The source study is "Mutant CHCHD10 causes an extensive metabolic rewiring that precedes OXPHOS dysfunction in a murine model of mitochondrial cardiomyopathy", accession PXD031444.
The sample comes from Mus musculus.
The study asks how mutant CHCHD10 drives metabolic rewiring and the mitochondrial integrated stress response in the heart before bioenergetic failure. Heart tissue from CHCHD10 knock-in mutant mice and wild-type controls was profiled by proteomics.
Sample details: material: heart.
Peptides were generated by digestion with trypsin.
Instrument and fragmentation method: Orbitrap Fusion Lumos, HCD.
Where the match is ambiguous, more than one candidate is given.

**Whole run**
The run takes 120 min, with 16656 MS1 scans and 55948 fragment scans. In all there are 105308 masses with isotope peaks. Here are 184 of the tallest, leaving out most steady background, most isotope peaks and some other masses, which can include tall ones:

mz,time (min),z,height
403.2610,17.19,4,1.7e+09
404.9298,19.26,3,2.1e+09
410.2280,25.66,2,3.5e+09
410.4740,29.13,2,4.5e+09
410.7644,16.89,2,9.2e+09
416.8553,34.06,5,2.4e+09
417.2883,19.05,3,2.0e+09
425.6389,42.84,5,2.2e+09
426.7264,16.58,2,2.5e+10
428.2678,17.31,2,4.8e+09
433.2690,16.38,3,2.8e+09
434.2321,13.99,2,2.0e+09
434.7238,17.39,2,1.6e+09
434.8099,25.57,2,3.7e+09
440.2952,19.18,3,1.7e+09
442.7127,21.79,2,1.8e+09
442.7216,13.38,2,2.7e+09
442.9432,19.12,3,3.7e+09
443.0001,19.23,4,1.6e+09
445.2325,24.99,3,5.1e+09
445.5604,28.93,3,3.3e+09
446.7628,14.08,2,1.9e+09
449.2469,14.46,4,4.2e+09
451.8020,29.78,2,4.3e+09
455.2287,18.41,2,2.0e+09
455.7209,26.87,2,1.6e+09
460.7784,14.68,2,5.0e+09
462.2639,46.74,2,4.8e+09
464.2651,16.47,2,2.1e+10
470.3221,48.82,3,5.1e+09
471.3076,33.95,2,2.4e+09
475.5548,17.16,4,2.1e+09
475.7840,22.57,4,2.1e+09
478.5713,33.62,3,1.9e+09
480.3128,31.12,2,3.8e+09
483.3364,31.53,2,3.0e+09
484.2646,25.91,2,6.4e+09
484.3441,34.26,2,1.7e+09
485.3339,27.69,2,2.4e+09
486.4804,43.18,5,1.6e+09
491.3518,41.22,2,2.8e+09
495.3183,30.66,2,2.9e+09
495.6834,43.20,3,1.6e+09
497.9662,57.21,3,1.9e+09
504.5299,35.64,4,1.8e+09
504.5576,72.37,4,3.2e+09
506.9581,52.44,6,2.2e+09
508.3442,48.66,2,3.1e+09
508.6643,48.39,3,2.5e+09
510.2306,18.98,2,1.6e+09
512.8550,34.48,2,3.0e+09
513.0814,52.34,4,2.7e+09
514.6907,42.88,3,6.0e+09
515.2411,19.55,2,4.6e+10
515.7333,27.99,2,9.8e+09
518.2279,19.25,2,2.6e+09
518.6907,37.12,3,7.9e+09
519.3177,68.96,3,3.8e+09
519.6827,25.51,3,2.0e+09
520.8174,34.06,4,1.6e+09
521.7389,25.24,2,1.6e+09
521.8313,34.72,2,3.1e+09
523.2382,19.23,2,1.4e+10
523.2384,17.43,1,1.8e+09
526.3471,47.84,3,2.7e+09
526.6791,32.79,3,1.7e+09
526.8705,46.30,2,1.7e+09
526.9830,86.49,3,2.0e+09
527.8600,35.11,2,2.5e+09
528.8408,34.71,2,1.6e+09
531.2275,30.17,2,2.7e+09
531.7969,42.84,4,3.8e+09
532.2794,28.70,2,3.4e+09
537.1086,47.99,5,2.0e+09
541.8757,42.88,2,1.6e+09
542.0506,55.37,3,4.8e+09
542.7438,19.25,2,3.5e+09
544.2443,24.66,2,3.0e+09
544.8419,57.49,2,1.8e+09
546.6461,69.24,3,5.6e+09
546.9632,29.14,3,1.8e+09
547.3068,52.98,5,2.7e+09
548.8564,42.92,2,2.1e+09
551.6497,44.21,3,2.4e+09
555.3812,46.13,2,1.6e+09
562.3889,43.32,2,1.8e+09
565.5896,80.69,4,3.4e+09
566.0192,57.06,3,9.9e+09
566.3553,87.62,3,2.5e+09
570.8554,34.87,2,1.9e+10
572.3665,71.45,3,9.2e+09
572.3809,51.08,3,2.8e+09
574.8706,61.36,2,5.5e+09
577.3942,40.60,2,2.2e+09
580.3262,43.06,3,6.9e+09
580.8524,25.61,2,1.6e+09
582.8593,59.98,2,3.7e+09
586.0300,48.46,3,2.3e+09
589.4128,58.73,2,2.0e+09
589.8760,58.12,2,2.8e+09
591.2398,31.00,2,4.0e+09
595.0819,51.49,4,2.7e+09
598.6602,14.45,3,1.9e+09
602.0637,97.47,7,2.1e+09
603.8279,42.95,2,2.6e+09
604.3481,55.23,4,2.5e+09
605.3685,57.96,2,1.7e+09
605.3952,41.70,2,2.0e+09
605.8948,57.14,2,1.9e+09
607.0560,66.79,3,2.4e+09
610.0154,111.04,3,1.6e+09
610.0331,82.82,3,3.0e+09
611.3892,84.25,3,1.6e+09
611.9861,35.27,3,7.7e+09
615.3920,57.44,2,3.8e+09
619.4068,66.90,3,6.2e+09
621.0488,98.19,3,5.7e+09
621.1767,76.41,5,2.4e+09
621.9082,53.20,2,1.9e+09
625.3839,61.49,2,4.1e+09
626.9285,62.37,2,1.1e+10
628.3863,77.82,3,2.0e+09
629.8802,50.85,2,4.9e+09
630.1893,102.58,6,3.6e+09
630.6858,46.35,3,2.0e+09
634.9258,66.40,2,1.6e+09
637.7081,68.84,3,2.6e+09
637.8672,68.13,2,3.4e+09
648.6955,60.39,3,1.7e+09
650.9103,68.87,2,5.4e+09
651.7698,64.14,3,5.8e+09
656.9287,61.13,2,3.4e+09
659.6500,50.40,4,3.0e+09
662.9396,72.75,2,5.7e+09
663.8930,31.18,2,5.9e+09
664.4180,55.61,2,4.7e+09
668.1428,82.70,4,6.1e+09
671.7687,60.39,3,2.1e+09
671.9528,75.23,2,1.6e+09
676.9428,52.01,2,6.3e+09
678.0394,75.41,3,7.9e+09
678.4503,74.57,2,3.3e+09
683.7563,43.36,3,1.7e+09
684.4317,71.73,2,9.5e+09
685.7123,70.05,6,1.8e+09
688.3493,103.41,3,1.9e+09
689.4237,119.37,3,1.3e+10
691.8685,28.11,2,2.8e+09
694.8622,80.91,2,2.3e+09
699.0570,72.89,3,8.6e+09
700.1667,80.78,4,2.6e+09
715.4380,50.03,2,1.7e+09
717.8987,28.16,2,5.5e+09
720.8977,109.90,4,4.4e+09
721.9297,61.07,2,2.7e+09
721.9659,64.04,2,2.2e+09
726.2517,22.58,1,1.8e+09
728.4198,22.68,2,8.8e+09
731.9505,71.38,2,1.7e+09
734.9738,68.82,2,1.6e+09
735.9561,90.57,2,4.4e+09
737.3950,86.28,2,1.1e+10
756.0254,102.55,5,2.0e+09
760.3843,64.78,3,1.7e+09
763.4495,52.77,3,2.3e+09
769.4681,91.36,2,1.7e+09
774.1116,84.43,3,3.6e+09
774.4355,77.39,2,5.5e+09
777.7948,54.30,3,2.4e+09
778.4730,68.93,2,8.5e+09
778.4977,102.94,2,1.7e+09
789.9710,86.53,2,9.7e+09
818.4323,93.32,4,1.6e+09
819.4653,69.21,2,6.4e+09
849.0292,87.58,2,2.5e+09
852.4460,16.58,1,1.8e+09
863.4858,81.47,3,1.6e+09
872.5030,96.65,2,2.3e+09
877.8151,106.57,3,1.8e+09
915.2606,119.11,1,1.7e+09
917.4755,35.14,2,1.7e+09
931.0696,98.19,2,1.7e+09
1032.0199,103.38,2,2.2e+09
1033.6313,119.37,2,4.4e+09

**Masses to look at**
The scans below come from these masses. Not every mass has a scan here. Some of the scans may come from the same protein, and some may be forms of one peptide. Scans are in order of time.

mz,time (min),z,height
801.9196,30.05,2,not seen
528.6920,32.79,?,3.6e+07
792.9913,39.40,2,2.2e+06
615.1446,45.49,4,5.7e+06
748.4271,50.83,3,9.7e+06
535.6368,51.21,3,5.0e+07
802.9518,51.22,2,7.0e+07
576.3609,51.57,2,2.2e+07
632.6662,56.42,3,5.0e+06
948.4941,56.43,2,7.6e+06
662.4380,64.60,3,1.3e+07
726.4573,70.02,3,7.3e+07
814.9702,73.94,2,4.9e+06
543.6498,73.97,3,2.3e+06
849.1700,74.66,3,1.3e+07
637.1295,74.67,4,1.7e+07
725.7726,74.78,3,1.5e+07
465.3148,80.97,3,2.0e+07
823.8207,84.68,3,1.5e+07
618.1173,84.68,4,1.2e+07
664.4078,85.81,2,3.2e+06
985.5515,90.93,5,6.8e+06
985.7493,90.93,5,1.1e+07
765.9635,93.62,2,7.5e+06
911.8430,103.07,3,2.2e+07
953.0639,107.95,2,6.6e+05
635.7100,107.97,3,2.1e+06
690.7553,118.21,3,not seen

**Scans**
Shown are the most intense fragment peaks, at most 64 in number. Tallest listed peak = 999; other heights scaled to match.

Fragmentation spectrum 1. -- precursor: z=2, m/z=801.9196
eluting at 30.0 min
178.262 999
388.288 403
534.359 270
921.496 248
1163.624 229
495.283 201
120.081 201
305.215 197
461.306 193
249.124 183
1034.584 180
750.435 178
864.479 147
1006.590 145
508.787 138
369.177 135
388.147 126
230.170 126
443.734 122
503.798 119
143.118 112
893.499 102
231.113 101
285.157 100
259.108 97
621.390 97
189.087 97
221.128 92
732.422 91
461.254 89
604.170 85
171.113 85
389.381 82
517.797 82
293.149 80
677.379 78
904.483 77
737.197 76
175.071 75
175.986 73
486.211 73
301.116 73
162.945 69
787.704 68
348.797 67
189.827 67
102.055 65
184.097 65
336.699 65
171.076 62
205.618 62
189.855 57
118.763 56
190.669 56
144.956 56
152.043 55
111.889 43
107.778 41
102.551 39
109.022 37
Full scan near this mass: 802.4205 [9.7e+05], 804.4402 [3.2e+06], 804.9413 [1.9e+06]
Peptide call: TSEK[TMTpro]NGSC[Carbamidomethyl]FLR
Estimated probability: 35%
From: Probable phospholipid-transporting ATPase IIA (Atp9a, O70228), if the peptide is right
Fragment ions:
* 189.09 = b2
* 750.44 = b4
* 864.48 = b5
* 921.50 = b6
* 461.25 = b6^2+
* 171.08 = b2-H2O
* 732.42 = b4-H2O
* 893.50 = a6
* 102.06 = immonium E
* 120.08 = immonium F
* 305.22 = cleaved tag

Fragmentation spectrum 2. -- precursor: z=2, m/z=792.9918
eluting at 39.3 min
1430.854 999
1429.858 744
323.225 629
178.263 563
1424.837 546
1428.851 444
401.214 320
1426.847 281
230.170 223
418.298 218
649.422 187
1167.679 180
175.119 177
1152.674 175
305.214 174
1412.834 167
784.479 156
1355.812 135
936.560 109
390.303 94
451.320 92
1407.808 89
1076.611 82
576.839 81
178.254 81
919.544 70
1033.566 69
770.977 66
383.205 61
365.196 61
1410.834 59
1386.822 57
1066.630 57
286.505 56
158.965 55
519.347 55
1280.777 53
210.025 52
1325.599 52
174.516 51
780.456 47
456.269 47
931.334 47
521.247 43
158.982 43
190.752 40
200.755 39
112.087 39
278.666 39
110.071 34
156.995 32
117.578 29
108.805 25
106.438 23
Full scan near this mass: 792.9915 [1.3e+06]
Peptide call: [TMTpro]-ITFNRPTK[TMTpro]
Estimated probability: 95%
From: Enoyl-CoA delta isomerase 2 (Eci2, Q9WUR2) (or a close relative)
Fragment ions:
* 451.32 = y1
* 649.42 = y3
* 1066.63 = y6
* 1167.68 = y7
* 418.30 = b1
* 519.35 = b2
* 780.46 = b4
* 936.56 = b5
* 390.30 = a1
* 784.48 = p-NH3^2+
* 112.09 = immonium R-NH3
* 305.21 = cleaved tag

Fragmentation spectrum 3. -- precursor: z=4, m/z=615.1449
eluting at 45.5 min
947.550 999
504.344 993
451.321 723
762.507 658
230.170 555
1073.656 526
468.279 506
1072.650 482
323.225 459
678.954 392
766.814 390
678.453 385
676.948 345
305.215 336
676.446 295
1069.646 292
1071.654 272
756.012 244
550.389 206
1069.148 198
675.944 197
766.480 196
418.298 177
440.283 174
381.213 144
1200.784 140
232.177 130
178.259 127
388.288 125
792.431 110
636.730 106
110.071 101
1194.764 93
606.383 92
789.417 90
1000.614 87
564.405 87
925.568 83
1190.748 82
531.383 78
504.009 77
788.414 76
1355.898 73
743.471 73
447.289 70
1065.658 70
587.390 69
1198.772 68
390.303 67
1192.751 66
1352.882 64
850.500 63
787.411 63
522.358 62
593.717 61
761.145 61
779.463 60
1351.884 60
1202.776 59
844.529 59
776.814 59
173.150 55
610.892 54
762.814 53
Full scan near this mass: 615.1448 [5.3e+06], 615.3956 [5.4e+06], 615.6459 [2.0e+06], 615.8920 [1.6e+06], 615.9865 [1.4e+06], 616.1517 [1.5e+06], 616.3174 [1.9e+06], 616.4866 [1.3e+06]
Peptide call: [TMTpro]-LLK[TMTpro]K[TMTpro]DPGNEVK[TMTpro]
Estimated probability: 99%
From: Enoyl-CoA delta isomerase 2 (Eci2, Q9WUR2)
Fragment ions:
* 451.32 = y1
* 550.39 = y2
* 850.50 = y5
* 947.55 = y6
* 418.30 = b1
* 531.38 = b2
* 756.01 = b5^2+
* 504.34 = b5^3+
* 593.72 = b8^3+
* 636.73 = b9^3+
* 390.30 = a1
* 610.89 = p-NH3^4+
* 305.22 = cleaved tag

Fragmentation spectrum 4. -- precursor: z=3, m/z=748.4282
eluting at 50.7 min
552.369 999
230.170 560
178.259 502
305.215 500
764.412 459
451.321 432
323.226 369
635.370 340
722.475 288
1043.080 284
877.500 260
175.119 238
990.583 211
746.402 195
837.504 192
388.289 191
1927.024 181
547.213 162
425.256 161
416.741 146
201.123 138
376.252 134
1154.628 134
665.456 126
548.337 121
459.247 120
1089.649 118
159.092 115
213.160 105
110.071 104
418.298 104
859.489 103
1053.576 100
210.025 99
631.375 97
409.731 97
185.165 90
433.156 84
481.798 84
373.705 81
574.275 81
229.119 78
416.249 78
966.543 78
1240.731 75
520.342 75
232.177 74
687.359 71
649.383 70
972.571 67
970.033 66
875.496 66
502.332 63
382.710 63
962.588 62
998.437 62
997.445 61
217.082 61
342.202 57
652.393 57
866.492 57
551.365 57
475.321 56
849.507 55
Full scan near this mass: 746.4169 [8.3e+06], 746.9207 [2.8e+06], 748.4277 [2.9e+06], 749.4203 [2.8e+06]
Peptide call: ESK[TMTpro]DILVTSEDGITK[TMTpro]
Estimated probability: 99%
From: Enoyl-CoA delta isomerase 2 (Eci2, Q9WUR2) (or a close relative)
Fragment ions:
* 451.32 = y1
* 552.37 = y2
* 665.46 = y3
* 722.48 = y4
* 837.50 = y5
* 966.54 = y6
* 1053.58 = y7
* 1154.63 = y8
* 217.08 = b2
* 649.38 = b3
* 764.41 = b4
* 382.71 = b4^2+
* 877.50 = b5
* 990.58 = b6
* 1089.65 = b7
* 631.38 = b3-H2O
* 746.40 = b4-H2O
* 373.71 = b4-H2O^2+
* 859.49 = b5-H2O
* 972.57 = b6-H2O
* 849.51 = a5
* 962.59 = a6
* 342.20 = DIL internal
* 433.16 = TSED internal
* 635.37 = SK[TMTpro]D internal
* 305.22 = cleaved tag

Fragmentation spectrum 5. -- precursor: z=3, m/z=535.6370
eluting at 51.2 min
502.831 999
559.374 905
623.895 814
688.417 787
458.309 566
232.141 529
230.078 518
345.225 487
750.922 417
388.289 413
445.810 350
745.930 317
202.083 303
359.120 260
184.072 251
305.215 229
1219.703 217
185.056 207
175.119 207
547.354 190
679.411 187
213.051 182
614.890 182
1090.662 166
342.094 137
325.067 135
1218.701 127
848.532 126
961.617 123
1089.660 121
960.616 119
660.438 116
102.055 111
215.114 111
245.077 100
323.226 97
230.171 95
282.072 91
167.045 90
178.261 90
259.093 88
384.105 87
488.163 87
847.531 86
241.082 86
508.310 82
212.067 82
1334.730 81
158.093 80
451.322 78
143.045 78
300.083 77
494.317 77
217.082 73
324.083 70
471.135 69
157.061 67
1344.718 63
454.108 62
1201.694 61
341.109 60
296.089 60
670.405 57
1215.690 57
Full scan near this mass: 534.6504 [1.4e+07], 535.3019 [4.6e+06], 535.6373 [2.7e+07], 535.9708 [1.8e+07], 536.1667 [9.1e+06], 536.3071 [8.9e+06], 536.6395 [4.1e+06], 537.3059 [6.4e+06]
Peptide call: NDEELNK[TMTpro]LLGR
Estimated probability: 99%
From: Histone H2A.J (H2aj, Q8R1M2) (or a close relative)
Fragment ions:
* 175.12 = y1
* 232.14 = y2
* 345.23 = y3
* 458.31 = y4
* 445.81 = y5^2+
* 502.83 = y6^2+
* 559.37 = y7^2+
* 623.90 = y8^2+
* 688.42 = y9^2+
* 745.93 = y10^2+
* 230.08 = b2
* 359.12 = b3
* 488.16 = b4
* 158.09 = y1-NH3
* 215.11 = y2-NH3
* 494.32 = y6-NH3^2+
* 614.89 = y8-H2O^2+
* 679.41 = y9-H2O^2+
* 212.07 = b2-H2O
* 213.05 = b2-NH3
* 341.11 = b3-H2O
* 342.09 = b3-NH3
* 471.14 = b4-NH3
* 202.08 = a2
* 217.08 = DE-CO internal
* 241.08 = EE-H2O internal
* 245.08 = DE internal
* 259.09 = EE internal
* 547.35 = NK[TMTpro] internal
* 660.44 = LNK[TMTpro] internal
* 102.06 = immonium E
* 305.22 = cleaved tag

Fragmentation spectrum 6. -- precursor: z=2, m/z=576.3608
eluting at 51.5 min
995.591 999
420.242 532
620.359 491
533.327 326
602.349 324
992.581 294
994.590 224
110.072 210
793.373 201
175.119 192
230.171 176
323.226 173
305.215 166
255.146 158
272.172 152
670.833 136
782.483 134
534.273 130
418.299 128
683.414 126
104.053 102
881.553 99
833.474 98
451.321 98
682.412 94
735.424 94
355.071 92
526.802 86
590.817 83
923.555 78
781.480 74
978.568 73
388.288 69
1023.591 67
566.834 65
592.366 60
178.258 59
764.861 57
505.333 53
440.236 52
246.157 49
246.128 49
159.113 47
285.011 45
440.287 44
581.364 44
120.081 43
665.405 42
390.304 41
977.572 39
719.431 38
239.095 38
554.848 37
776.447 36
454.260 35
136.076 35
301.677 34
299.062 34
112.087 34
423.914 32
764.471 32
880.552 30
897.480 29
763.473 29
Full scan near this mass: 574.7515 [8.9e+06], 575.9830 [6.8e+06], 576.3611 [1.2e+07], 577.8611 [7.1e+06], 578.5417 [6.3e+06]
Peptide call: [TMTpro]-LYTVVPR
Estimated probability: 90%
From: Isoleucine--tRNA ligase, cytoplasmic (Iars1, Q8BU30)
Fragment ions:
* 175.12 = y1
* 272.17 = y2
* 418.30 = b1
* 581.36 = b2
* 682.41 = b3
* 781.48 = b4
* 880.55 = b5
* 255.15 = y2-NH3
* 763.47 = b4-H2O
* 390.30 = a1
* 112.09 = immonium R-NH3
* 136.08 = immonium Y
* 305.22 = cleaved tag

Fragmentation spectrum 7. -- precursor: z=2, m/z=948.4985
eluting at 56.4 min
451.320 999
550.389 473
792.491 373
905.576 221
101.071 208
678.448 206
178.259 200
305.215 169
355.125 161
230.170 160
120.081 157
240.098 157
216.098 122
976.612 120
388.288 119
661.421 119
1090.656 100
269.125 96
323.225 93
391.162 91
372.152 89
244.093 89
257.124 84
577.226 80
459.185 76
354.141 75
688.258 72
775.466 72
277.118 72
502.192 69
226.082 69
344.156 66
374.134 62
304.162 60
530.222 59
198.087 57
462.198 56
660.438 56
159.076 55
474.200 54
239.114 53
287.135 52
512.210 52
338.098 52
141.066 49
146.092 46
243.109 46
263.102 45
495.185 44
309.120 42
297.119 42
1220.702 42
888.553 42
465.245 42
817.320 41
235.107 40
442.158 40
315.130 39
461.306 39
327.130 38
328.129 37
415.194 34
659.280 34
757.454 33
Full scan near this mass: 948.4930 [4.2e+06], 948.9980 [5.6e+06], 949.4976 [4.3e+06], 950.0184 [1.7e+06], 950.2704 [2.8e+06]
Peptide call: ASQQDFENALNQVK[TMTpro]
Estimated probability: 99%
From: Enoyl-CoA delta isomerase 2 (Eci2, Q9WUR2)
Fragment ions:
* 451.32 = y1
* 550.39 = y2
* 678.45 = y3
* 792.49 = y4
* 905.58 = y5
* 976.61 = y6
* 1090.66 = y7
* 159.08 = b2
* 287.14 = b3
* 415.19 = b4
* 530.22 = b5
* 660.44 = y3-H2O
* 661.42 = y3-NH3
* 775.47 = y4-NH3
* 888.55 = y5-NH3
* 141.07 = b2-H2O
* 269.13 = b3-H2O
* 512.21 = b5-H2O
* 659.28 = b6-H2O
* 198.09 = SQ-H2O internal
* 216.10 = SQ internal
* 235.11 = DF-CO internal
* 243.11 = NQ internal
* 244.09 = QD internal
* 257.12 = QQ internal
* 263.10 = DF internal
* 277.12 = FE internal
* 297.12 = ENA-H2O internal
* 315.13 = ENA internal
* 344.16 = SQQ internal
* 372.15 = QQD internal
* 391.16 = QDF internal
* 459.19 = SQQD internal
* 462.20 = FENA internal
* 101.07 = immonium Q
* 120.08 = immonium F
* 305.22 = cleaved tag

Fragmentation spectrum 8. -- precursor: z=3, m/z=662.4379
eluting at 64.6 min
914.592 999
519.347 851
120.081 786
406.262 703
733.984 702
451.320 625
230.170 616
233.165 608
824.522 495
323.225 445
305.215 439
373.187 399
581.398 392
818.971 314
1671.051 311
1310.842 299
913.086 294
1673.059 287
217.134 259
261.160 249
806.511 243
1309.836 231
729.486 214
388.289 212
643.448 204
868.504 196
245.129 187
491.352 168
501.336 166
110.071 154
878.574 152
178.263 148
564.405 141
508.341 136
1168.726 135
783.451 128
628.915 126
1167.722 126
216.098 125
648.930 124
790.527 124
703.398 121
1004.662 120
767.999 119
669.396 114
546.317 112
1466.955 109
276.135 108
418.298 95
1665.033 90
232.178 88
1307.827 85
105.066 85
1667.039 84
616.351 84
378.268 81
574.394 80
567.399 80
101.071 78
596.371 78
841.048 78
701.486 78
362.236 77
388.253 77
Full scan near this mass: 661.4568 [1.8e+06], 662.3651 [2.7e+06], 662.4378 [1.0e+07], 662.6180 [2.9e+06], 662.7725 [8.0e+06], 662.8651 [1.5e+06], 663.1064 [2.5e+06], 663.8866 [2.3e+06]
Peptide call: [TMTpro]-TIPIK[TMTpro]YPLK[TMTpro]
Estimated probability: 99%
From: Isoleucine--tRNA ligase, cytoplasmic (Iars1, Q8BU30)
Fragment ions:
* 451.32 = y1
* 564.41 = y2
* 824.52 = y4
* 628.92 = y5^2+
* 1466.96 = y7
* 733.98 = y7^2+
* 790.53 = y8^2+
* 406.26 = b1
* 519.35 = b2
* 729.49 = b4
* 581.40 = b5^2+
* 768.00 = b8^2+
* 643.45 = y3-H2O
* 806.51 = y4-H2O
* 501.34 = b2-H2O
* 1307.83 = b6-NH3
* 378.27 = a1
* 491.35 = a2
* 701.49 = a4
* 305.22 = cleaved tag

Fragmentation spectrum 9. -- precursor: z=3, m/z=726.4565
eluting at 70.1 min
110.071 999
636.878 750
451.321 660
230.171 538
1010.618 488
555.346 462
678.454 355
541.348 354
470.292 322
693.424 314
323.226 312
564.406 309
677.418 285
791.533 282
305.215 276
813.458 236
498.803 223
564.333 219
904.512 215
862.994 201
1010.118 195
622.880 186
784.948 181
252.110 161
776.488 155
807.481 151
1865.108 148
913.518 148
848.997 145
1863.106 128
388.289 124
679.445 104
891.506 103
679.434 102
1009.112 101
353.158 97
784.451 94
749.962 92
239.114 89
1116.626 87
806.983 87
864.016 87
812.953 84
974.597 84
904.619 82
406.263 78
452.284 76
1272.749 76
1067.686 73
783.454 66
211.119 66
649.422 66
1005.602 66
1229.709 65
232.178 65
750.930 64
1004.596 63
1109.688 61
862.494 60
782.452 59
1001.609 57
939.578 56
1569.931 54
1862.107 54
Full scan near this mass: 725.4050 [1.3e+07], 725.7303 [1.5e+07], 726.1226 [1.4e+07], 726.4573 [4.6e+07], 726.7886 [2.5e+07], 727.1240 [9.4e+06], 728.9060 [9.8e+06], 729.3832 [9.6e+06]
Peptide call: [TMTpro]-K[TMTpro]SDGIYIINLK[TMTpro] picked at isotope +1
Estimated probability: 90%
From: Small ribosomal subunit protein uS2 (Rpsa, P14206)
Fragment ions:
* 451.32 = y1
* 564.41 = y2
* 678.45 = y3
* 791.53 = y4
* 904.62 = y5
* 1067.69 = y6
* 939.58 = b3
* 470.29 = b3^2+
* 498.80 = b4^2+
* 1109.69 = b5
* 555.35 = b5^2+
* 1272.75 = b6
* 636.88 = b6^2+
* 693.42 = b7^2+
* 749.96 = b8^2+
* 806.98 = b9^2+
* 305.22 = cleaved tag
* 807.48 = b9^2+ isotope

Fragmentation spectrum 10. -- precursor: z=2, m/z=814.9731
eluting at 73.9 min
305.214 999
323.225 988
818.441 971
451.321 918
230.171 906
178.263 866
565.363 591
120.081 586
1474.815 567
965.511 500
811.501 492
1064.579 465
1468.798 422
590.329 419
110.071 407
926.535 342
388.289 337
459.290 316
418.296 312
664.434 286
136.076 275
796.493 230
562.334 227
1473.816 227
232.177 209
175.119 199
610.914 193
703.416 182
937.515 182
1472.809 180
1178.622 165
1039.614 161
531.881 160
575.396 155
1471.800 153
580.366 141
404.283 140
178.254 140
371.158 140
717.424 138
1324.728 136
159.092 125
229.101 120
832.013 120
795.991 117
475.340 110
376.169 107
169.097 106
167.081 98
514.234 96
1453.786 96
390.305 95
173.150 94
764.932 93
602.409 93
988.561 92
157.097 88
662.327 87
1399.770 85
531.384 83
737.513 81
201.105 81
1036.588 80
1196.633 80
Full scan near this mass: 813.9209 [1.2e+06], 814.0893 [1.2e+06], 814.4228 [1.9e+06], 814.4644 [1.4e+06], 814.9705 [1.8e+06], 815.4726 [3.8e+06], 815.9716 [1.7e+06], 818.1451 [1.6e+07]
Peptide call: [TMTpro]-PGMLDFVNK[TMTpro]
Estimated probability: 99%
From: Enoyl-CoA delta isomerase 2 (Eci2, Q9WUR2)
Fragment ions:
* 451.32 = y1
* 565.36 = y2
* 664.43 = y3
* 811.50 = y4
* 926.54 = y5
* 1039.61 = y6
* 459.29 = b2
* 590.33 = b3
* 703.42 = b4
* 818.44 = b5
* 965.51 = b6
* 1064.58 = b7
* 1178.62 = b8
* 562.33 = a3
* 937.52 = a6
* 1036.59 = a7
* 120.08 = immonium F
* 305.21 = cleaved tag

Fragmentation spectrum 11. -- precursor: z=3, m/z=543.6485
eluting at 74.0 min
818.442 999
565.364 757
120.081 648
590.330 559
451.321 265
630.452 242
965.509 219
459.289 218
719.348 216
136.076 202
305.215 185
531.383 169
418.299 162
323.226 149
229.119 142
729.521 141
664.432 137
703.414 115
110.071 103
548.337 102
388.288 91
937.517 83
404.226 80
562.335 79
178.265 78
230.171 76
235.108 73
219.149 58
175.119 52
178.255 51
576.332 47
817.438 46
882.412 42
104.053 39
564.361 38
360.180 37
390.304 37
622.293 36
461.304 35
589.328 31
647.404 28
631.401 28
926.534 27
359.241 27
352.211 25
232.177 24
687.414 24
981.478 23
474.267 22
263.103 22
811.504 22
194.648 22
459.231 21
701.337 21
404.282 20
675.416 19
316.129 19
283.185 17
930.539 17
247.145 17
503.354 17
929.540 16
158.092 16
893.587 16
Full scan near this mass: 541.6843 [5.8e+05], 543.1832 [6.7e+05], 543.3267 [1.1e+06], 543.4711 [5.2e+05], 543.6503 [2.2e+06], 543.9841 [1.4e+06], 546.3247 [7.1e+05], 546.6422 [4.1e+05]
The same neutral mass as scan 10, in a different charge state and at about the same time. Shared peaks include that scan's b4, b5, b6, y1, y2, y3, y4 and y5.
Peptide call: [TMTpro]-PGMLDFVNK[TMTpro]
Estimated probability: 99%
From: Enoyl-CoA delta isomerase 2 (Eci2, Q9WUR2)
Fragment ions:
* 451.32 = y1
* 565.36 = y2
* 283.19 = y2^2+
* 664.43 = y3
* 811.50 = y4
* 926.53 = y5
* 459.29 = b2
* 590.33 = b3
* 703.41 = b4
* 818.44 = b5
* 965.51 = b6
* 548.34 = y2-NH3
* 647.40 = y3-NH3
* 562.34 = a3
* 675.42 = a4
* 937.52 = a6
* 219.15 = FV-CO internal
* 229.12 = LD internal
* 235.11 = DF-CO internal
* 247.15 = FV internal
* 263.10 = DF internal
* 104.05 = immonium M
* 120.08 = immonium F
* 305.22 = cleaved tag

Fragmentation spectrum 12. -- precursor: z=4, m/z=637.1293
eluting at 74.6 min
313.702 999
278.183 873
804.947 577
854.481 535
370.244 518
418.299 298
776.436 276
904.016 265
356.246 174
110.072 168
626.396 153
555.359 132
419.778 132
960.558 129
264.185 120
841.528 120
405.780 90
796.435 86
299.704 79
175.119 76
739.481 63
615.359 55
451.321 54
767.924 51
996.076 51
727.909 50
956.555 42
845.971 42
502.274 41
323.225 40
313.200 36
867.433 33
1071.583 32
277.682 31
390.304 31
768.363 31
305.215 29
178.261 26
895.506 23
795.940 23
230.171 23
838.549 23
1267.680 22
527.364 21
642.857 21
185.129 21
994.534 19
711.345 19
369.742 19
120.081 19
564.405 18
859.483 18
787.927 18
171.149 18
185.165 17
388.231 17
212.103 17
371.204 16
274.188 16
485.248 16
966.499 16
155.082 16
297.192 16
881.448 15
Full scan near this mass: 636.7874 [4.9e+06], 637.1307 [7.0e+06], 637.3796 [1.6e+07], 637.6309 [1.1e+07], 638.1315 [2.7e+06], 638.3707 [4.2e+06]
Peptide call: [TMTpro]-LHALVVGPGLGRDDLLLNNVR
Estimated probability: 99%
From: ATP-dependent (S)-NAD(P)H-hydrate dehydratase (Naxd, Q9CZ42)
Fragment ions:
* 175.12 = y1
* 274.19 = y2
* 388.23 = y3
* 502.27 = y4
* 615.36 = y5
* 841.53 = y7
* 956.56 = y8
* 1071.58 = y9
* 642.86 = y11^2+
* 727.91 = y13^2+
* 776.44 = y14^2+
* 804.95 = y15^2+
* 854.48 = y16^2+
* 904.02 = y17^2+
* 960.56 = y18^2+
* 996.08 = y19^2+
* 418.30 = b1
* 555.36 = b2
* 278.18 = b2^2+
* 626.40 = b3
* 313.70 = b3^2+
* 739.48 = b4
* 370.24 = b4^2+
* 838.55 = b5
* 419.78 = b5^2+
* 371.20 = y3-NH3
* 485.25 = y4-NH3
* 1267.68 = y11-NH3
* 767.92 = y14-NH3^2+
* 795.94 = y15-H2O^2+
* 796.44 = y15-NH3^2+
* 845.97 = y16-NH3^2+
* 895.51 = y17-NH3^2+
* 390.30 = a1
* 527.36 = a2
* 155.08 = GP internal
* 185.13 = AL internal
* 212.10 = GPG internal
* 110.07 = immonium H
* 305.22 = cleaved tag

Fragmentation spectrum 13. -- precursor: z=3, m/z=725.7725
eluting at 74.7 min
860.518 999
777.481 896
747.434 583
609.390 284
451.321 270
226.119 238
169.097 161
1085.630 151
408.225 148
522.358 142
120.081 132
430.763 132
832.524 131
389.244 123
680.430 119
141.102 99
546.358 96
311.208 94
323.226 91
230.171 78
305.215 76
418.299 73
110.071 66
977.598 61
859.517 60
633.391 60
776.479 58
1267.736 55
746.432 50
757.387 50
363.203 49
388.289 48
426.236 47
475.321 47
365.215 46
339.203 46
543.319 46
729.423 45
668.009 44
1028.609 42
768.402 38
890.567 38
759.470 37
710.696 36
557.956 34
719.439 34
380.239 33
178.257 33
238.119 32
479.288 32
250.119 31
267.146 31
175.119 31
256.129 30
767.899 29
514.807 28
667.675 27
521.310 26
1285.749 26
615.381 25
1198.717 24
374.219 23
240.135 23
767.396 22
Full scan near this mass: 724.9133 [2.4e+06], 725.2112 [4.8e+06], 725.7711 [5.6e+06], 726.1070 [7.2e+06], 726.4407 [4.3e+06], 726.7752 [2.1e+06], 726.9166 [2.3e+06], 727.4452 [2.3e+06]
Peptide call: [TMTpro]-LGASNLPAGISLPASAK[TMTpro]
Estimated probability: 99%
From: Amino acid transporter heavy chain SLC3A2 (Slc3a2, P10852)
Fragment ions:
* 451.32 = y1
* 522.36 = y2
* 609.39 = y3
* 680.43 = y4
* 777.48 = y5
* 389.24 = y5^2+
* 890.57 = y6
* 977.60 = y7
* 418.30 = b1
* 475.32 = b2
* 546.36 = b3
* 633.39 = b4
* 747.43 = b5
* 860.52 = b6
* 1028.61 = b8
* 1085.63 = b9
* 1198.72 = b10
* 1285.75 = b11
* 759.47 = y5-H2O
* 380.24 = y5-H2O^2+
* 615.38 = b4-H2O
* 729.42 = b5-H2O
* 1267.74 = b11-H2O
* 719.44 = a5
* 832.52 = a6
* 141.10 = PA-CO internal
* 169.10 = PA internal
* 226.12 = PAG internal
* 238.12 = PAS-H2O internal
* 256.13 = PAS internal
* 339.20 = LPAG internal
* 426.24 = PAGIS internal
* 305.22 = cleaved tag

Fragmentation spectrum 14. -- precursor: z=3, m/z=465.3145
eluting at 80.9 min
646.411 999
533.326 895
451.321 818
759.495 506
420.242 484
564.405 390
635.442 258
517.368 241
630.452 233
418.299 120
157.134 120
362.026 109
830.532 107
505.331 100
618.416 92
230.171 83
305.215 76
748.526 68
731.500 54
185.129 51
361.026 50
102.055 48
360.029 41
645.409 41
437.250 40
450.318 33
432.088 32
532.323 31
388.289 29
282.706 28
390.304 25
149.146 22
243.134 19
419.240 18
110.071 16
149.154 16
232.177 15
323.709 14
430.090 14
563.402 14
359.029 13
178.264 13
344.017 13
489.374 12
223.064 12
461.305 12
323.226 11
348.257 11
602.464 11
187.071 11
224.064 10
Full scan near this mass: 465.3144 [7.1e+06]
Peptide call: [TMTpro]-DIILALK[TMTpro]
Estimated probability: 99%
From: Enoyl-CoA delta isomerase 2 (Eci2, Q9WUR2)
Fragment ions:
* 451.32 = y1
* 564.41 = y2
* 282.71 = y2^2+
* 635.44 = y3
* 748.53 = y4
* 420.24 = b1
* 533.33 = b2
* 646.41 = b3
* 759.50 = b4
* 830.53 = b5
* 731.50 = y4-NH3
* 505.33 = a2
* 618.42 = a3
* 157.13 = LA-CO internal
* 185.13 = LA internal
* 305.22 = cleaved tag

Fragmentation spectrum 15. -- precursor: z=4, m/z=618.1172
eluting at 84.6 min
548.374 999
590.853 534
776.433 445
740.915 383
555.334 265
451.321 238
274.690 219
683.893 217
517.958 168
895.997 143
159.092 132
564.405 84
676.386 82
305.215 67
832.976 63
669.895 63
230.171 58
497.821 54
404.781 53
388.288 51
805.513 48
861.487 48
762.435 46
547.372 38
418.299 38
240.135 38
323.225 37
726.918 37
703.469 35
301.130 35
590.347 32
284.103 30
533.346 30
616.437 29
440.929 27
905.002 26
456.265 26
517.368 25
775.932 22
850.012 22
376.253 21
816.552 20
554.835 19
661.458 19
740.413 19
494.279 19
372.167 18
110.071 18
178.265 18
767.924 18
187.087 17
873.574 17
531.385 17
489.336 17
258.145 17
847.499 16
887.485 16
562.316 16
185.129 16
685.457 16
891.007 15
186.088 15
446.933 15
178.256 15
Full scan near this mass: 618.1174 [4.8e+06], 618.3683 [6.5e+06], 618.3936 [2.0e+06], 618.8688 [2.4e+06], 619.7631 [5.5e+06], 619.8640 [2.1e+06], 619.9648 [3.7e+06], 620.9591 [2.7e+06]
Peptide call: [TMTpro]-AK[TMTpro]WDAWNALGSLPK[TMTpro]
Estimated probability: 99%
From: Enoyl-CoA delta isomerase 2 (Eci2, Q9WUR2)
Fragment ions:
* 451.32 = y1
* 548.37 = y2
* 274.69 = y2^2+
* 661.46 = y3
* 805.51 = y5
* 376.25 = b1
* 404.78 = b2^2+
* 497.82 = b3^2+
* 555.33 = b4^2+
* 590.85 = b5^2+
* 683.89 = b6^2+
* 740.92 = b7^2+
* 776.43 = b8^2+
* 832.98 = b9^2+
* 861.49 = b10^2+
* 905.00 = b11^2+
* 767.92 = b8-NH3^2+
* 896.00 = b11-H2O^2+
* 185.13 = AL internal
* 186.09 = NA internal
* 240.14 = LGS-H2O internal
* 258.15 = LGS internal
* 301.13 = WN internal
* 372.17 = AWN internal
* 159.09 = immonium W
* 305.22 = cleaved tag

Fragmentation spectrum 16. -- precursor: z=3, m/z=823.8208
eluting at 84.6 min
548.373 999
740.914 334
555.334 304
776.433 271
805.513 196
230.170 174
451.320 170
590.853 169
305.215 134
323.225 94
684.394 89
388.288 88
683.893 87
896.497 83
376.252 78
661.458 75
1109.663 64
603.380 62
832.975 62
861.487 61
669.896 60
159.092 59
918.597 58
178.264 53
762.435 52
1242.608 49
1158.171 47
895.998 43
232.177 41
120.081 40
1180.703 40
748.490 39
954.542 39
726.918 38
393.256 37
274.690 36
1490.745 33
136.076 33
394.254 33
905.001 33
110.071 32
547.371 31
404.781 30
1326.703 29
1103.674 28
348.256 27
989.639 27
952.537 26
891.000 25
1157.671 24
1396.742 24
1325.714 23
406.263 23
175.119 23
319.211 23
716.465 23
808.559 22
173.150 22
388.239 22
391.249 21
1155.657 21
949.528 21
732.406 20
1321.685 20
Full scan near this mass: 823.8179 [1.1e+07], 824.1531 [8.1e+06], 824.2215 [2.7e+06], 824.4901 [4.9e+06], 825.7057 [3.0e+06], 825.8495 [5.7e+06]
The same neutral mass as scan 15, in a different charge state and at about the same time. Shared peaks include scan 15's b9^2+, b10^2+, b11^2+, y1, y2, y2^2+, y3 and y5.
Peptide call: [TMTpro]-AK[TMTpro]WDAWNALGSLPK[TMTpro]
Estimated probability: 99%
From: Enoyl-CoA delta isomerase 2 (Eci2, Q9WUR2)
Fragment ions:
* 451.32 = y1
* 548.37 = y2
* 274.69 = y2^2+
* 661.46 = y3
* 748.49 = y4
* 805.51 = y5
* 918.60 = y6
* 989.64 = y7
* 1103.67 = y8
* 376.25 = b1
* 808.56 = b2
* 404.78 = b2^2+
* 1109.66 = b4
* 555.33 = b4^2+
* 1180.70 = b5
* 590.85 = b5^2+
* 683.89 = b6^2+
* 740.91 = b7^2+
* 776.43 = b8^2+
* 832.98 = b9^2+
* 861.49 = b10^2+
* 905.00 = b11^2+
* 394.25 = y5-H2O^2+
* 732.41 = b7-NH3^2+
* 896.00 = b11-H2O^2+
* 896.50 = b11-NH3^2+
* 952.54 = b12-H2O^2+
* 348.26 = a1
* 159.09 = immonium W
* 305.22 = cleaved tag
* 684.39 = b6^2+ isotope

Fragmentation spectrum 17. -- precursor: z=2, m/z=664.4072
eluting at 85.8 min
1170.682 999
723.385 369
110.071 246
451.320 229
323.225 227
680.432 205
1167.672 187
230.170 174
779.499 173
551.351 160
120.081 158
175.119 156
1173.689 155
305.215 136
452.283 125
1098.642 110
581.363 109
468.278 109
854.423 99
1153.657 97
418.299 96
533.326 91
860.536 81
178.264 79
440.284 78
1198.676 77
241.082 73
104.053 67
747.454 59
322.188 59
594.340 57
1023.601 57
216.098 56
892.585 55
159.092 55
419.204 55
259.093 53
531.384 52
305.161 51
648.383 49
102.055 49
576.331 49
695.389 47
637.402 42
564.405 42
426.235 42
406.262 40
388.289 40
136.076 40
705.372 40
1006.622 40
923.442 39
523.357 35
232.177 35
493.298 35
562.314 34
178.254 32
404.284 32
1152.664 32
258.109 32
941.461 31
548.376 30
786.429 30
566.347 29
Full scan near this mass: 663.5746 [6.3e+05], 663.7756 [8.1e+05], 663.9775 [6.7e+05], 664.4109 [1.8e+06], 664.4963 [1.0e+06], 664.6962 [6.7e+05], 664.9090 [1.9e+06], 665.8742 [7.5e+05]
Peptide call: [TMTpro]-YLVVLNFR
Estimated probability: 99%
From: Amino acid transporter heavy chain SLC3A2 (Slc3a2, P10852)
Fragment ions:
* 175.12 = y1
* 322.19 = y2
* 648.38 = y5
* 747.45 = y6
* 860.54 = y7
* 468.28 = b1
* 581.36 = b2
* 680.43 = b3
* 779.50 = b4
* 892.59 = b5
* 1006.62 = b6
* 305.16 = y2-NH3
* 419.20 = y3-NH3
* 440.28 = a1
* 120.08 = immonium F
* 136.08 = immonium Y
* 305.22 = cleaved tag

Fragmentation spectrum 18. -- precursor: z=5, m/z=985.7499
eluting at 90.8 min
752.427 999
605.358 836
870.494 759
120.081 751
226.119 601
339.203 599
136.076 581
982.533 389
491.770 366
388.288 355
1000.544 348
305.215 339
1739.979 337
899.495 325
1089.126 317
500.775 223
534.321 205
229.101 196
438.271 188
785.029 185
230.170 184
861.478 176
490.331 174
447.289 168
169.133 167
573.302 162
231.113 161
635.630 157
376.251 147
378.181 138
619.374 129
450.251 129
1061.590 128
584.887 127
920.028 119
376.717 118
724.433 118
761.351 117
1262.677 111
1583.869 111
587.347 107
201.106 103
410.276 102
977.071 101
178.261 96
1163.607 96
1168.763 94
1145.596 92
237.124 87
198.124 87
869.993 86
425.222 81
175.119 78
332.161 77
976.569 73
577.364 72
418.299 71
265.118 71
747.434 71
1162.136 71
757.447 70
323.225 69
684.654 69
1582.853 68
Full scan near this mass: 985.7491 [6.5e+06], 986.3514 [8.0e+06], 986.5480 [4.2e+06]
Peptide call: [TMTpro]-AASAFFTYVSLNQEGK[TMTpro]PMPVPQLVPETEDEK[TMTpro]K[TMTpro]R picked at isotope +1
Estimated probability: 95%
From: Cytosolic acyl coenzyme A thioester hydrolase (Acot7, Q91V12)
Fragment ions:
* 175.12 = y1
* 1168.76 = y4
* 584.89 = y4^2+
* 757.45 = y7^2+
* 1739.98 = y9
* 870.49 = y9^2+
* 920.03 = y10^2+
* 976.57 = y11^2+
* 1089.13 = y13^2+
* 376.25 = b1
* 447.29 = b2
* 534.32 = b3
* 605.36 = b4
* 752.43 = b5
* 899.50 = b6
* 1000.54 = b7
* 1163.61 = b8
* 1262.68 = b9
* 1162.14 = b16^2+
* 1583.87 = b32^3+
* 587.35 = b4-H2O
* 982.53 = b7-H2O
* 1145.60 = b8-H2O
* 577.36 = a4
* 724.43 = a5
* 198.12 = PQ-CO internal
* 201.11 = PM-CO internal
* 226.12 = PQ internal
* 229.10 = PM internal
* 237.12 = TY-CO internal
* 265.12 = TY internal
* 339.20 = PQL internal
* 425.22 = PMPV internal
* 438.27 = VPQL internal
* 490.33 = GK[TMTpro] internal
* 619.37 = EGK[TMTpro] internal
* 747.43 = QEGK[TMTpro] internal
* 120.08 = immonium F
* 136.08 = immonium Y
* 305.22 = cleaved tag
* 977.07 = y11^2+ isotope

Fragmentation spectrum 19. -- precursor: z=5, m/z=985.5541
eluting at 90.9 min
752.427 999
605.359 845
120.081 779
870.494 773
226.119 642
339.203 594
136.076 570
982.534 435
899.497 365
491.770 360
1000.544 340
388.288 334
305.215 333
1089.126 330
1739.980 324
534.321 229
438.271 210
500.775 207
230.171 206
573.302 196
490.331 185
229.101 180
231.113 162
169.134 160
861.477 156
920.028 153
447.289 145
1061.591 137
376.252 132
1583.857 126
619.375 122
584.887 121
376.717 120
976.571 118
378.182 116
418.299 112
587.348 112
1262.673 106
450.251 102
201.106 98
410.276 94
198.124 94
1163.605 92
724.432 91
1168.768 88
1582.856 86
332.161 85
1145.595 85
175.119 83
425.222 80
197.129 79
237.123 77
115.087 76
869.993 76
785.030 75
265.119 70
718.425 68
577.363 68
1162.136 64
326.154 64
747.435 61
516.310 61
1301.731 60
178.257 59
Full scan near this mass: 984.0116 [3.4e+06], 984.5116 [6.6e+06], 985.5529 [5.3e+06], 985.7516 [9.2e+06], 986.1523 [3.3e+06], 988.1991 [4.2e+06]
Peptide call: [TMTpro]-AASAFFTYVSLNQEGK[TMTpro]PMPVPQLVPETEDEK[TMTpro]K[TMTpro]R
Estimated probability: 90%
From: Cytosolic acyl coenzyme A thioester hydrolase (Acot7, Q91V12)
Fragment ions:
* 175.12 = y1
* 1168.77 = y4
* 584.89 = y4^2+
* 1739.98 = y9
* 870.49 = y9^2+
* 920.03 = y10^2+
* 976.57 = y11^2+
* 1089.13 = y13^2+
* 376.25 = b1
* 447.29 = b2
* 534.32 = b3
* 605.36 = b4
* 752.43 = b5
* 899.50 = b6
* 1000.54 = b7
* 1163.61 = b8
* 1262.67 = b9
* 1162.14 = b16^2+
* 516.31 = b3-H2O
* 587.35 = b4-H2O
* 982.53 = b7-H2O
* 1145.60 = b8-H2O
* 577.36 = a4
* 724.43 = a5
* 169.13 = PV-CO internal
* 197.13 = PV internal
* 198.12 = PQ-CO internal
* 201.11 = PM-CO internal
* 226.12 = PQ internal
* 229.10 = PM internal
* 237.12 = TY-CO internal
* 265.12 = TY internal
* 326.15 = PMP internal
* 339.20 = PQL internal
* 425.22 = PMPV internal
* 438.27 = VPQL internal
* 490.33 = GK[TMTpro] internal
* 619.38 = EGK[TMTpro] internal
* 718.43 = GK[TMTpro]PM internal
* 747.44 = QEGK[TMTpro] internal
* 120.08 = immonium F
* 136.08 = immonium Y
* 305.22 = cleaved tag

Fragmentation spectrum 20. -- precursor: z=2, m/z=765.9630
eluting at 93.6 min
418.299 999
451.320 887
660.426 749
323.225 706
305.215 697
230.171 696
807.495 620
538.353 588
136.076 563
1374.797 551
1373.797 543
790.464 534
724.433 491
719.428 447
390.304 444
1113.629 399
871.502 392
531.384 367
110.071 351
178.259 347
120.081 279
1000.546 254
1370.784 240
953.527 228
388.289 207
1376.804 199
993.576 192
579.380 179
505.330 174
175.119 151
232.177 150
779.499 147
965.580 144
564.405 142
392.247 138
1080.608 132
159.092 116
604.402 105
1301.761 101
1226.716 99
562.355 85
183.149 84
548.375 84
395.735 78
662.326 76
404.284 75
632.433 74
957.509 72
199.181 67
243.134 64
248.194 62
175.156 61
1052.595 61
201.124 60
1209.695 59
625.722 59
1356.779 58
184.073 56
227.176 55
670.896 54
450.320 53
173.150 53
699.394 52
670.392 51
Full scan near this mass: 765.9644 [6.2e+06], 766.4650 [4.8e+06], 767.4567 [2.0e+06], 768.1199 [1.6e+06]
Peptide call: [TMTpro]-ILEFWSK[TMTpro]
Estimated probability: 99%
From: Isoleucine--tRNA ligase, cytoplasmic (Iars1, Q8BU30)
Fragment ions:
* 451.32 = y1
* 538.35 = y2
* 724.43 = y3
* 871.50 = y4
* 1000.55 = y5
* 1113.63 = y6
* 418.30 = b1
* 531.38 = b2
* 660.43 = b3
* 807.50 = b4
* 993.58 = b5
* 1080.61 = b6
* 390.30 = a1
* 632.43 = a3
* 779.50 = a4
* 965.58 = a5
* 243.13 = LE internal
* 120.08 = immonium F
* 159.09 = immonium W
* 305.22 = cleaved tag

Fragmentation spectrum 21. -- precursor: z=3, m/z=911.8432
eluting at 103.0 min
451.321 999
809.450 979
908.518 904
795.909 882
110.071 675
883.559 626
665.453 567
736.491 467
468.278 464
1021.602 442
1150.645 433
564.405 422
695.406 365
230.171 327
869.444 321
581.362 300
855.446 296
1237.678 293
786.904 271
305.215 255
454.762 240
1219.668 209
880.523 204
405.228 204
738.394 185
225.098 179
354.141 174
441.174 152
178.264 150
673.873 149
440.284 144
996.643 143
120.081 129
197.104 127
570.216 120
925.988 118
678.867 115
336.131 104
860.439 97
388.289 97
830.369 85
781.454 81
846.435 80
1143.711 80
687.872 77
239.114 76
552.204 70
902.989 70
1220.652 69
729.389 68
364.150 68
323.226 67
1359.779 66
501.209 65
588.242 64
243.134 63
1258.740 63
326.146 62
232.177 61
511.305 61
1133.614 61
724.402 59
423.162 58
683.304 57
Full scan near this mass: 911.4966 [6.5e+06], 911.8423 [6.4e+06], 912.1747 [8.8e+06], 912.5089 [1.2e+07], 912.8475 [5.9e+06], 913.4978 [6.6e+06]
Peptide call: [TMTpro]-YLNNVIESHTDFIFATIK[TMTpro]
Estimated probability: 99%
From: Isoleucine--tRNA ligase, cytoplasmic (Iars1, Q8BU30)
Fragment ions:
* 451.32 = y1
* 564.41 = y2
* 665.45 = y3
* 736.49 = y4
* 883.56 = y5
* 996.64 = y6
* 1143.71 = y7
* 1258.74 = y8
* 1359.78 = y9
* 468.28 = b1
* 581.36 = b2
* 695.41 = b3
* 809.45 = b4
* 908.52 = b5
* 1021.60 = b6
* 1150.65 = b7
* 1237.68 = b8
* 687.87 = b9^2+
* 738.39 = b10^2+
* 795.91 = b11^2+
* 869.44 = b12^2+
* 925.99 = b13^2+
* 1219.67 = b8-H2O
* 1220.65 = b8-NH3
* 678.87 = b9-H2O^2+
* 729.39 = b10-H2O^2+
* 786.90 = b11-H2O^2+
* 860.44 = b12-H2O^2+
* 440.28 = a1
* 781.45 = a4
* 880.52 = a5
* 197.10 = SH-CO internal
* 225.10 = SH internal
* 239.11 = HT internal
* 243.13 = IE internal
* 326.15 = SHT internal
* 336.13 = ESH-H2O internal
* 354.14 = ESH internal
* 364.15 = TDF internal
* 441.17 = SHTD internal
* 501.21 = HTDF internal
* 110.07 = immonium H
* 120.08 = immonium F
* 305.22 = cleaved tag

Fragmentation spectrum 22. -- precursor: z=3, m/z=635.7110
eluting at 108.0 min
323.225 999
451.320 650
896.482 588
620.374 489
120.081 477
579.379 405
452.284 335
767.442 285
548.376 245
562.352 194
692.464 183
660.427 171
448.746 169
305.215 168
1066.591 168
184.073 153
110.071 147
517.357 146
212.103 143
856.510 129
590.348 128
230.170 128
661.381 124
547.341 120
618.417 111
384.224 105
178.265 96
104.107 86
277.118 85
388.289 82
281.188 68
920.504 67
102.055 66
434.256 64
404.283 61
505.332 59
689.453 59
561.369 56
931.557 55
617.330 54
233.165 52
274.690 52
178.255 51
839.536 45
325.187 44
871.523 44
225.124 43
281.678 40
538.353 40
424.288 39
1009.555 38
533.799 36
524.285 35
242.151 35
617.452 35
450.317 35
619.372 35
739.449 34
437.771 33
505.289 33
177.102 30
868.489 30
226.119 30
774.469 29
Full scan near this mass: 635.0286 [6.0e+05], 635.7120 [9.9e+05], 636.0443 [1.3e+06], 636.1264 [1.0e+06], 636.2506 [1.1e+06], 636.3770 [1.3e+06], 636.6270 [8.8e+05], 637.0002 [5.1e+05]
Peptide call: [TMTpro]-FPAFELGFLQK[TMTpro]
Estimated probability: 99%
From: LanC-like protein 2 (Lancl2, Q9JJK2)
Fragment ions:
* 451.32 = y1
* 579.38 = y2
* 692.46 = y3
* 839.54 = y4
* 452.28 = b1
* 620.37 = b3
* 767.44 = b4
* 896.48 = b5
* 1066.59 = b7
* 561.37 = y2-H2O
* 562.35 = y2-NH3
* 281.68 = y2-NH3^2+
* 424.29 = a1
* 739.45 = a4
* 868.49 = a5
* 242.15 = LQ internal
* 277.12 = FE internal
* 102.06 = immonium E
* 120.08 = immonium F
* 305.22 = cleaved tag

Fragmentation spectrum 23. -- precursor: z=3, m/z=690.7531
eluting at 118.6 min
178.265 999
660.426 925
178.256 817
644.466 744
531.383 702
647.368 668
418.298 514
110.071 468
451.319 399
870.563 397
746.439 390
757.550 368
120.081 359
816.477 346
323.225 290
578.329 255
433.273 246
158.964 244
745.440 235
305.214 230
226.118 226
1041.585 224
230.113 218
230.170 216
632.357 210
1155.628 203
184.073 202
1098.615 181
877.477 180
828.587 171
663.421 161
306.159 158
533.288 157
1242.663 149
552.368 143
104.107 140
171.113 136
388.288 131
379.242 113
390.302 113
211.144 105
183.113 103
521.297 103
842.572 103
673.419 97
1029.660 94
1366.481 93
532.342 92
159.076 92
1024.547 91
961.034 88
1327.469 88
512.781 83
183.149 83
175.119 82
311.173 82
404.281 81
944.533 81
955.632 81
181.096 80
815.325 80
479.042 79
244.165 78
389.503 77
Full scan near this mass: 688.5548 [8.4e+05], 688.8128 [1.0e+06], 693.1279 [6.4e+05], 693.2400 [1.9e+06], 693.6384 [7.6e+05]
Peptide call: [TMTpro]-LIILASGGPQALVNIMR
Estimated probability: 99%
From: Catenin beta-1 (Ctnnb1, Q02248)
Fragment ions:
* 175.12 = y1
* 306.16 = y2
* 533.29 = y4
* 632.36 = y5
* 745.44 = y6
* 816.48 = y7
* 944.53 = y8
* 1041.59 = y9
* 521.30 = y9^2+
* 1098.62 = y10
* 1155.63 = y11
* 1242.66 = y12
* 418.30 = b1
* 531.38 = b2
* 644.47 = b3
* 757.55 = b4
* 828.59 = b5
* 1029.66 = b8
* 512.78 = y9-NH3^2+
* 390.30 = a1
* 305.21 = cleaved tag

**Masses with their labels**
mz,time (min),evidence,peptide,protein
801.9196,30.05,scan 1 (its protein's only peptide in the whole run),TSEK[TMTpro]NGSC[Carbamidomethyl]FLR (only a guess),"Atp9a, if the peptide is right (rests on one peptide)"
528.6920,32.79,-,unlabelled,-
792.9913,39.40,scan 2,[TMTpro]-ITFNRPTK[TMTpro],Eci2 (or a close relative)
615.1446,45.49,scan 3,[TMTpro]-LLK[TMTpro]K[TMTpro]DPGNEVK[TMTpro],Eci2
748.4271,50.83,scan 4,ESK[TMTpro]DILVTSEDGITK[TMTpro],Eci2 (or a close relative)
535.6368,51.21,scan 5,NDEELNK[TMTpro]LLGR,H2aj (or a close relative)
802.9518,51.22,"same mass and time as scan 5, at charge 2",NDEELNK[TMTpro]LLGR,H2aj (or a close relative)
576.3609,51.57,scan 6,[TMTpro]-LYTVVPR,Iars1
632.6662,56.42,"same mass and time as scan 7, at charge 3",ASQQDFENALNQVK[TMTpro],Eci2
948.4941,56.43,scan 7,ASQQDFENALNQVK[TMTpro],Eci2
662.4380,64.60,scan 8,[TMTpro]-TIPIK[TMTpro]YPLK[TMTpro],Iars1
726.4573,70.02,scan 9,[TMTpro]-K[TMTpro]SDGIYIINLK[TMTpro] picked at isotope +1,Rpsa
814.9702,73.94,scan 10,[TMTpro]-PGMLDFVNK[TMTpro],Eci2
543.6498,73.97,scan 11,[TMTpro]-PGMLDFVNK[TMTpro],Eci2
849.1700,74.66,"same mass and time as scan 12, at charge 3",[TMTpro]-LHALVVGPGLGRDDLLLNNVR,Naxd
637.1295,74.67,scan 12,[TMTpro]-LHALVVGPGLGRDDLLLNNVR,Naxd
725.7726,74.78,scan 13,[TMTpro]-LGASNLPAGISLPASAK[TMTpro],Slc3a2
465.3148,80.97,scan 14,[TMTpro]-DIILALK[TMTpro],Eci2
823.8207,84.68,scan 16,[TMTpro]-AK[TMTpro]WDAWNALGSLPK[TMTpro],Eci2
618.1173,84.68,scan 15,[TMTpro]-AK[TMTpro]WDAWNALGSLPK[TMTpro],Eci2
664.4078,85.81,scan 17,[TMTpro]-YLVVLNFR,Slc3a2
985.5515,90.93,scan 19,[TMTpro]-AASAFFTYVSLNQEGK[TMTpro]PMPVPQLVPETEDEK[TMTpro]K[TMTpro]R,Acot7
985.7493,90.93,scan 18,[TMTpro]-AASAFFTYVSLNQEGK[TMTpro]PMPVPQLVPETEDEK[TMTpro]K[TMTpro]R picked at isotope +1,Acot7
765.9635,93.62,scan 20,[TMTpro]-ILEFWSK[TMTpro],Iars1
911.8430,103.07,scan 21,[TMTpro]-YLNNVIESHTDFIFATIK[TMTpro],Iars1
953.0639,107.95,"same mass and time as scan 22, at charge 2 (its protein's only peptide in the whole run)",[TMTpro]-FPAFELGFLQK[TMTpro],Lancl2 (rests on one peptide)
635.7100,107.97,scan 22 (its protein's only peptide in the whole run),[TMTpro]-FPAFELGFLQK[TMTpro],Lancl2 (rests on one peptide)
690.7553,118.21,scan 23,[TMTpro]-LIILASGGPQALVNIMR,Ctnnb1

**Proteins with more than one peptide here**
- Scans 2, 3, 4, 7, 10, 11, 14, 15 and 16: 7 peptides of Enoyl-CoA delta isomerase 2 (Eci2, Q9WUR2). These scans cover residues 36-60, 80-102, 136-158 and 169-175 of its 391 residues. 2 of the peptides could also come from a close relative.
- Scans 6, 8, 20 and 21: 4 peptides of Isoleucine--tRNA ligase, cytoplasmic (Iars1, Q8BU30). These scans cover residues 18-24, 716-722, 840-848 and 1021-1038 of its 1262 residues.
- Scans 13 and 17: 2 peptides of Amino acid transporter heavy chain SLC3A2 (Slc3a2, P10852). These scans cover residues 456-463 and 471-487 of its 526 residues.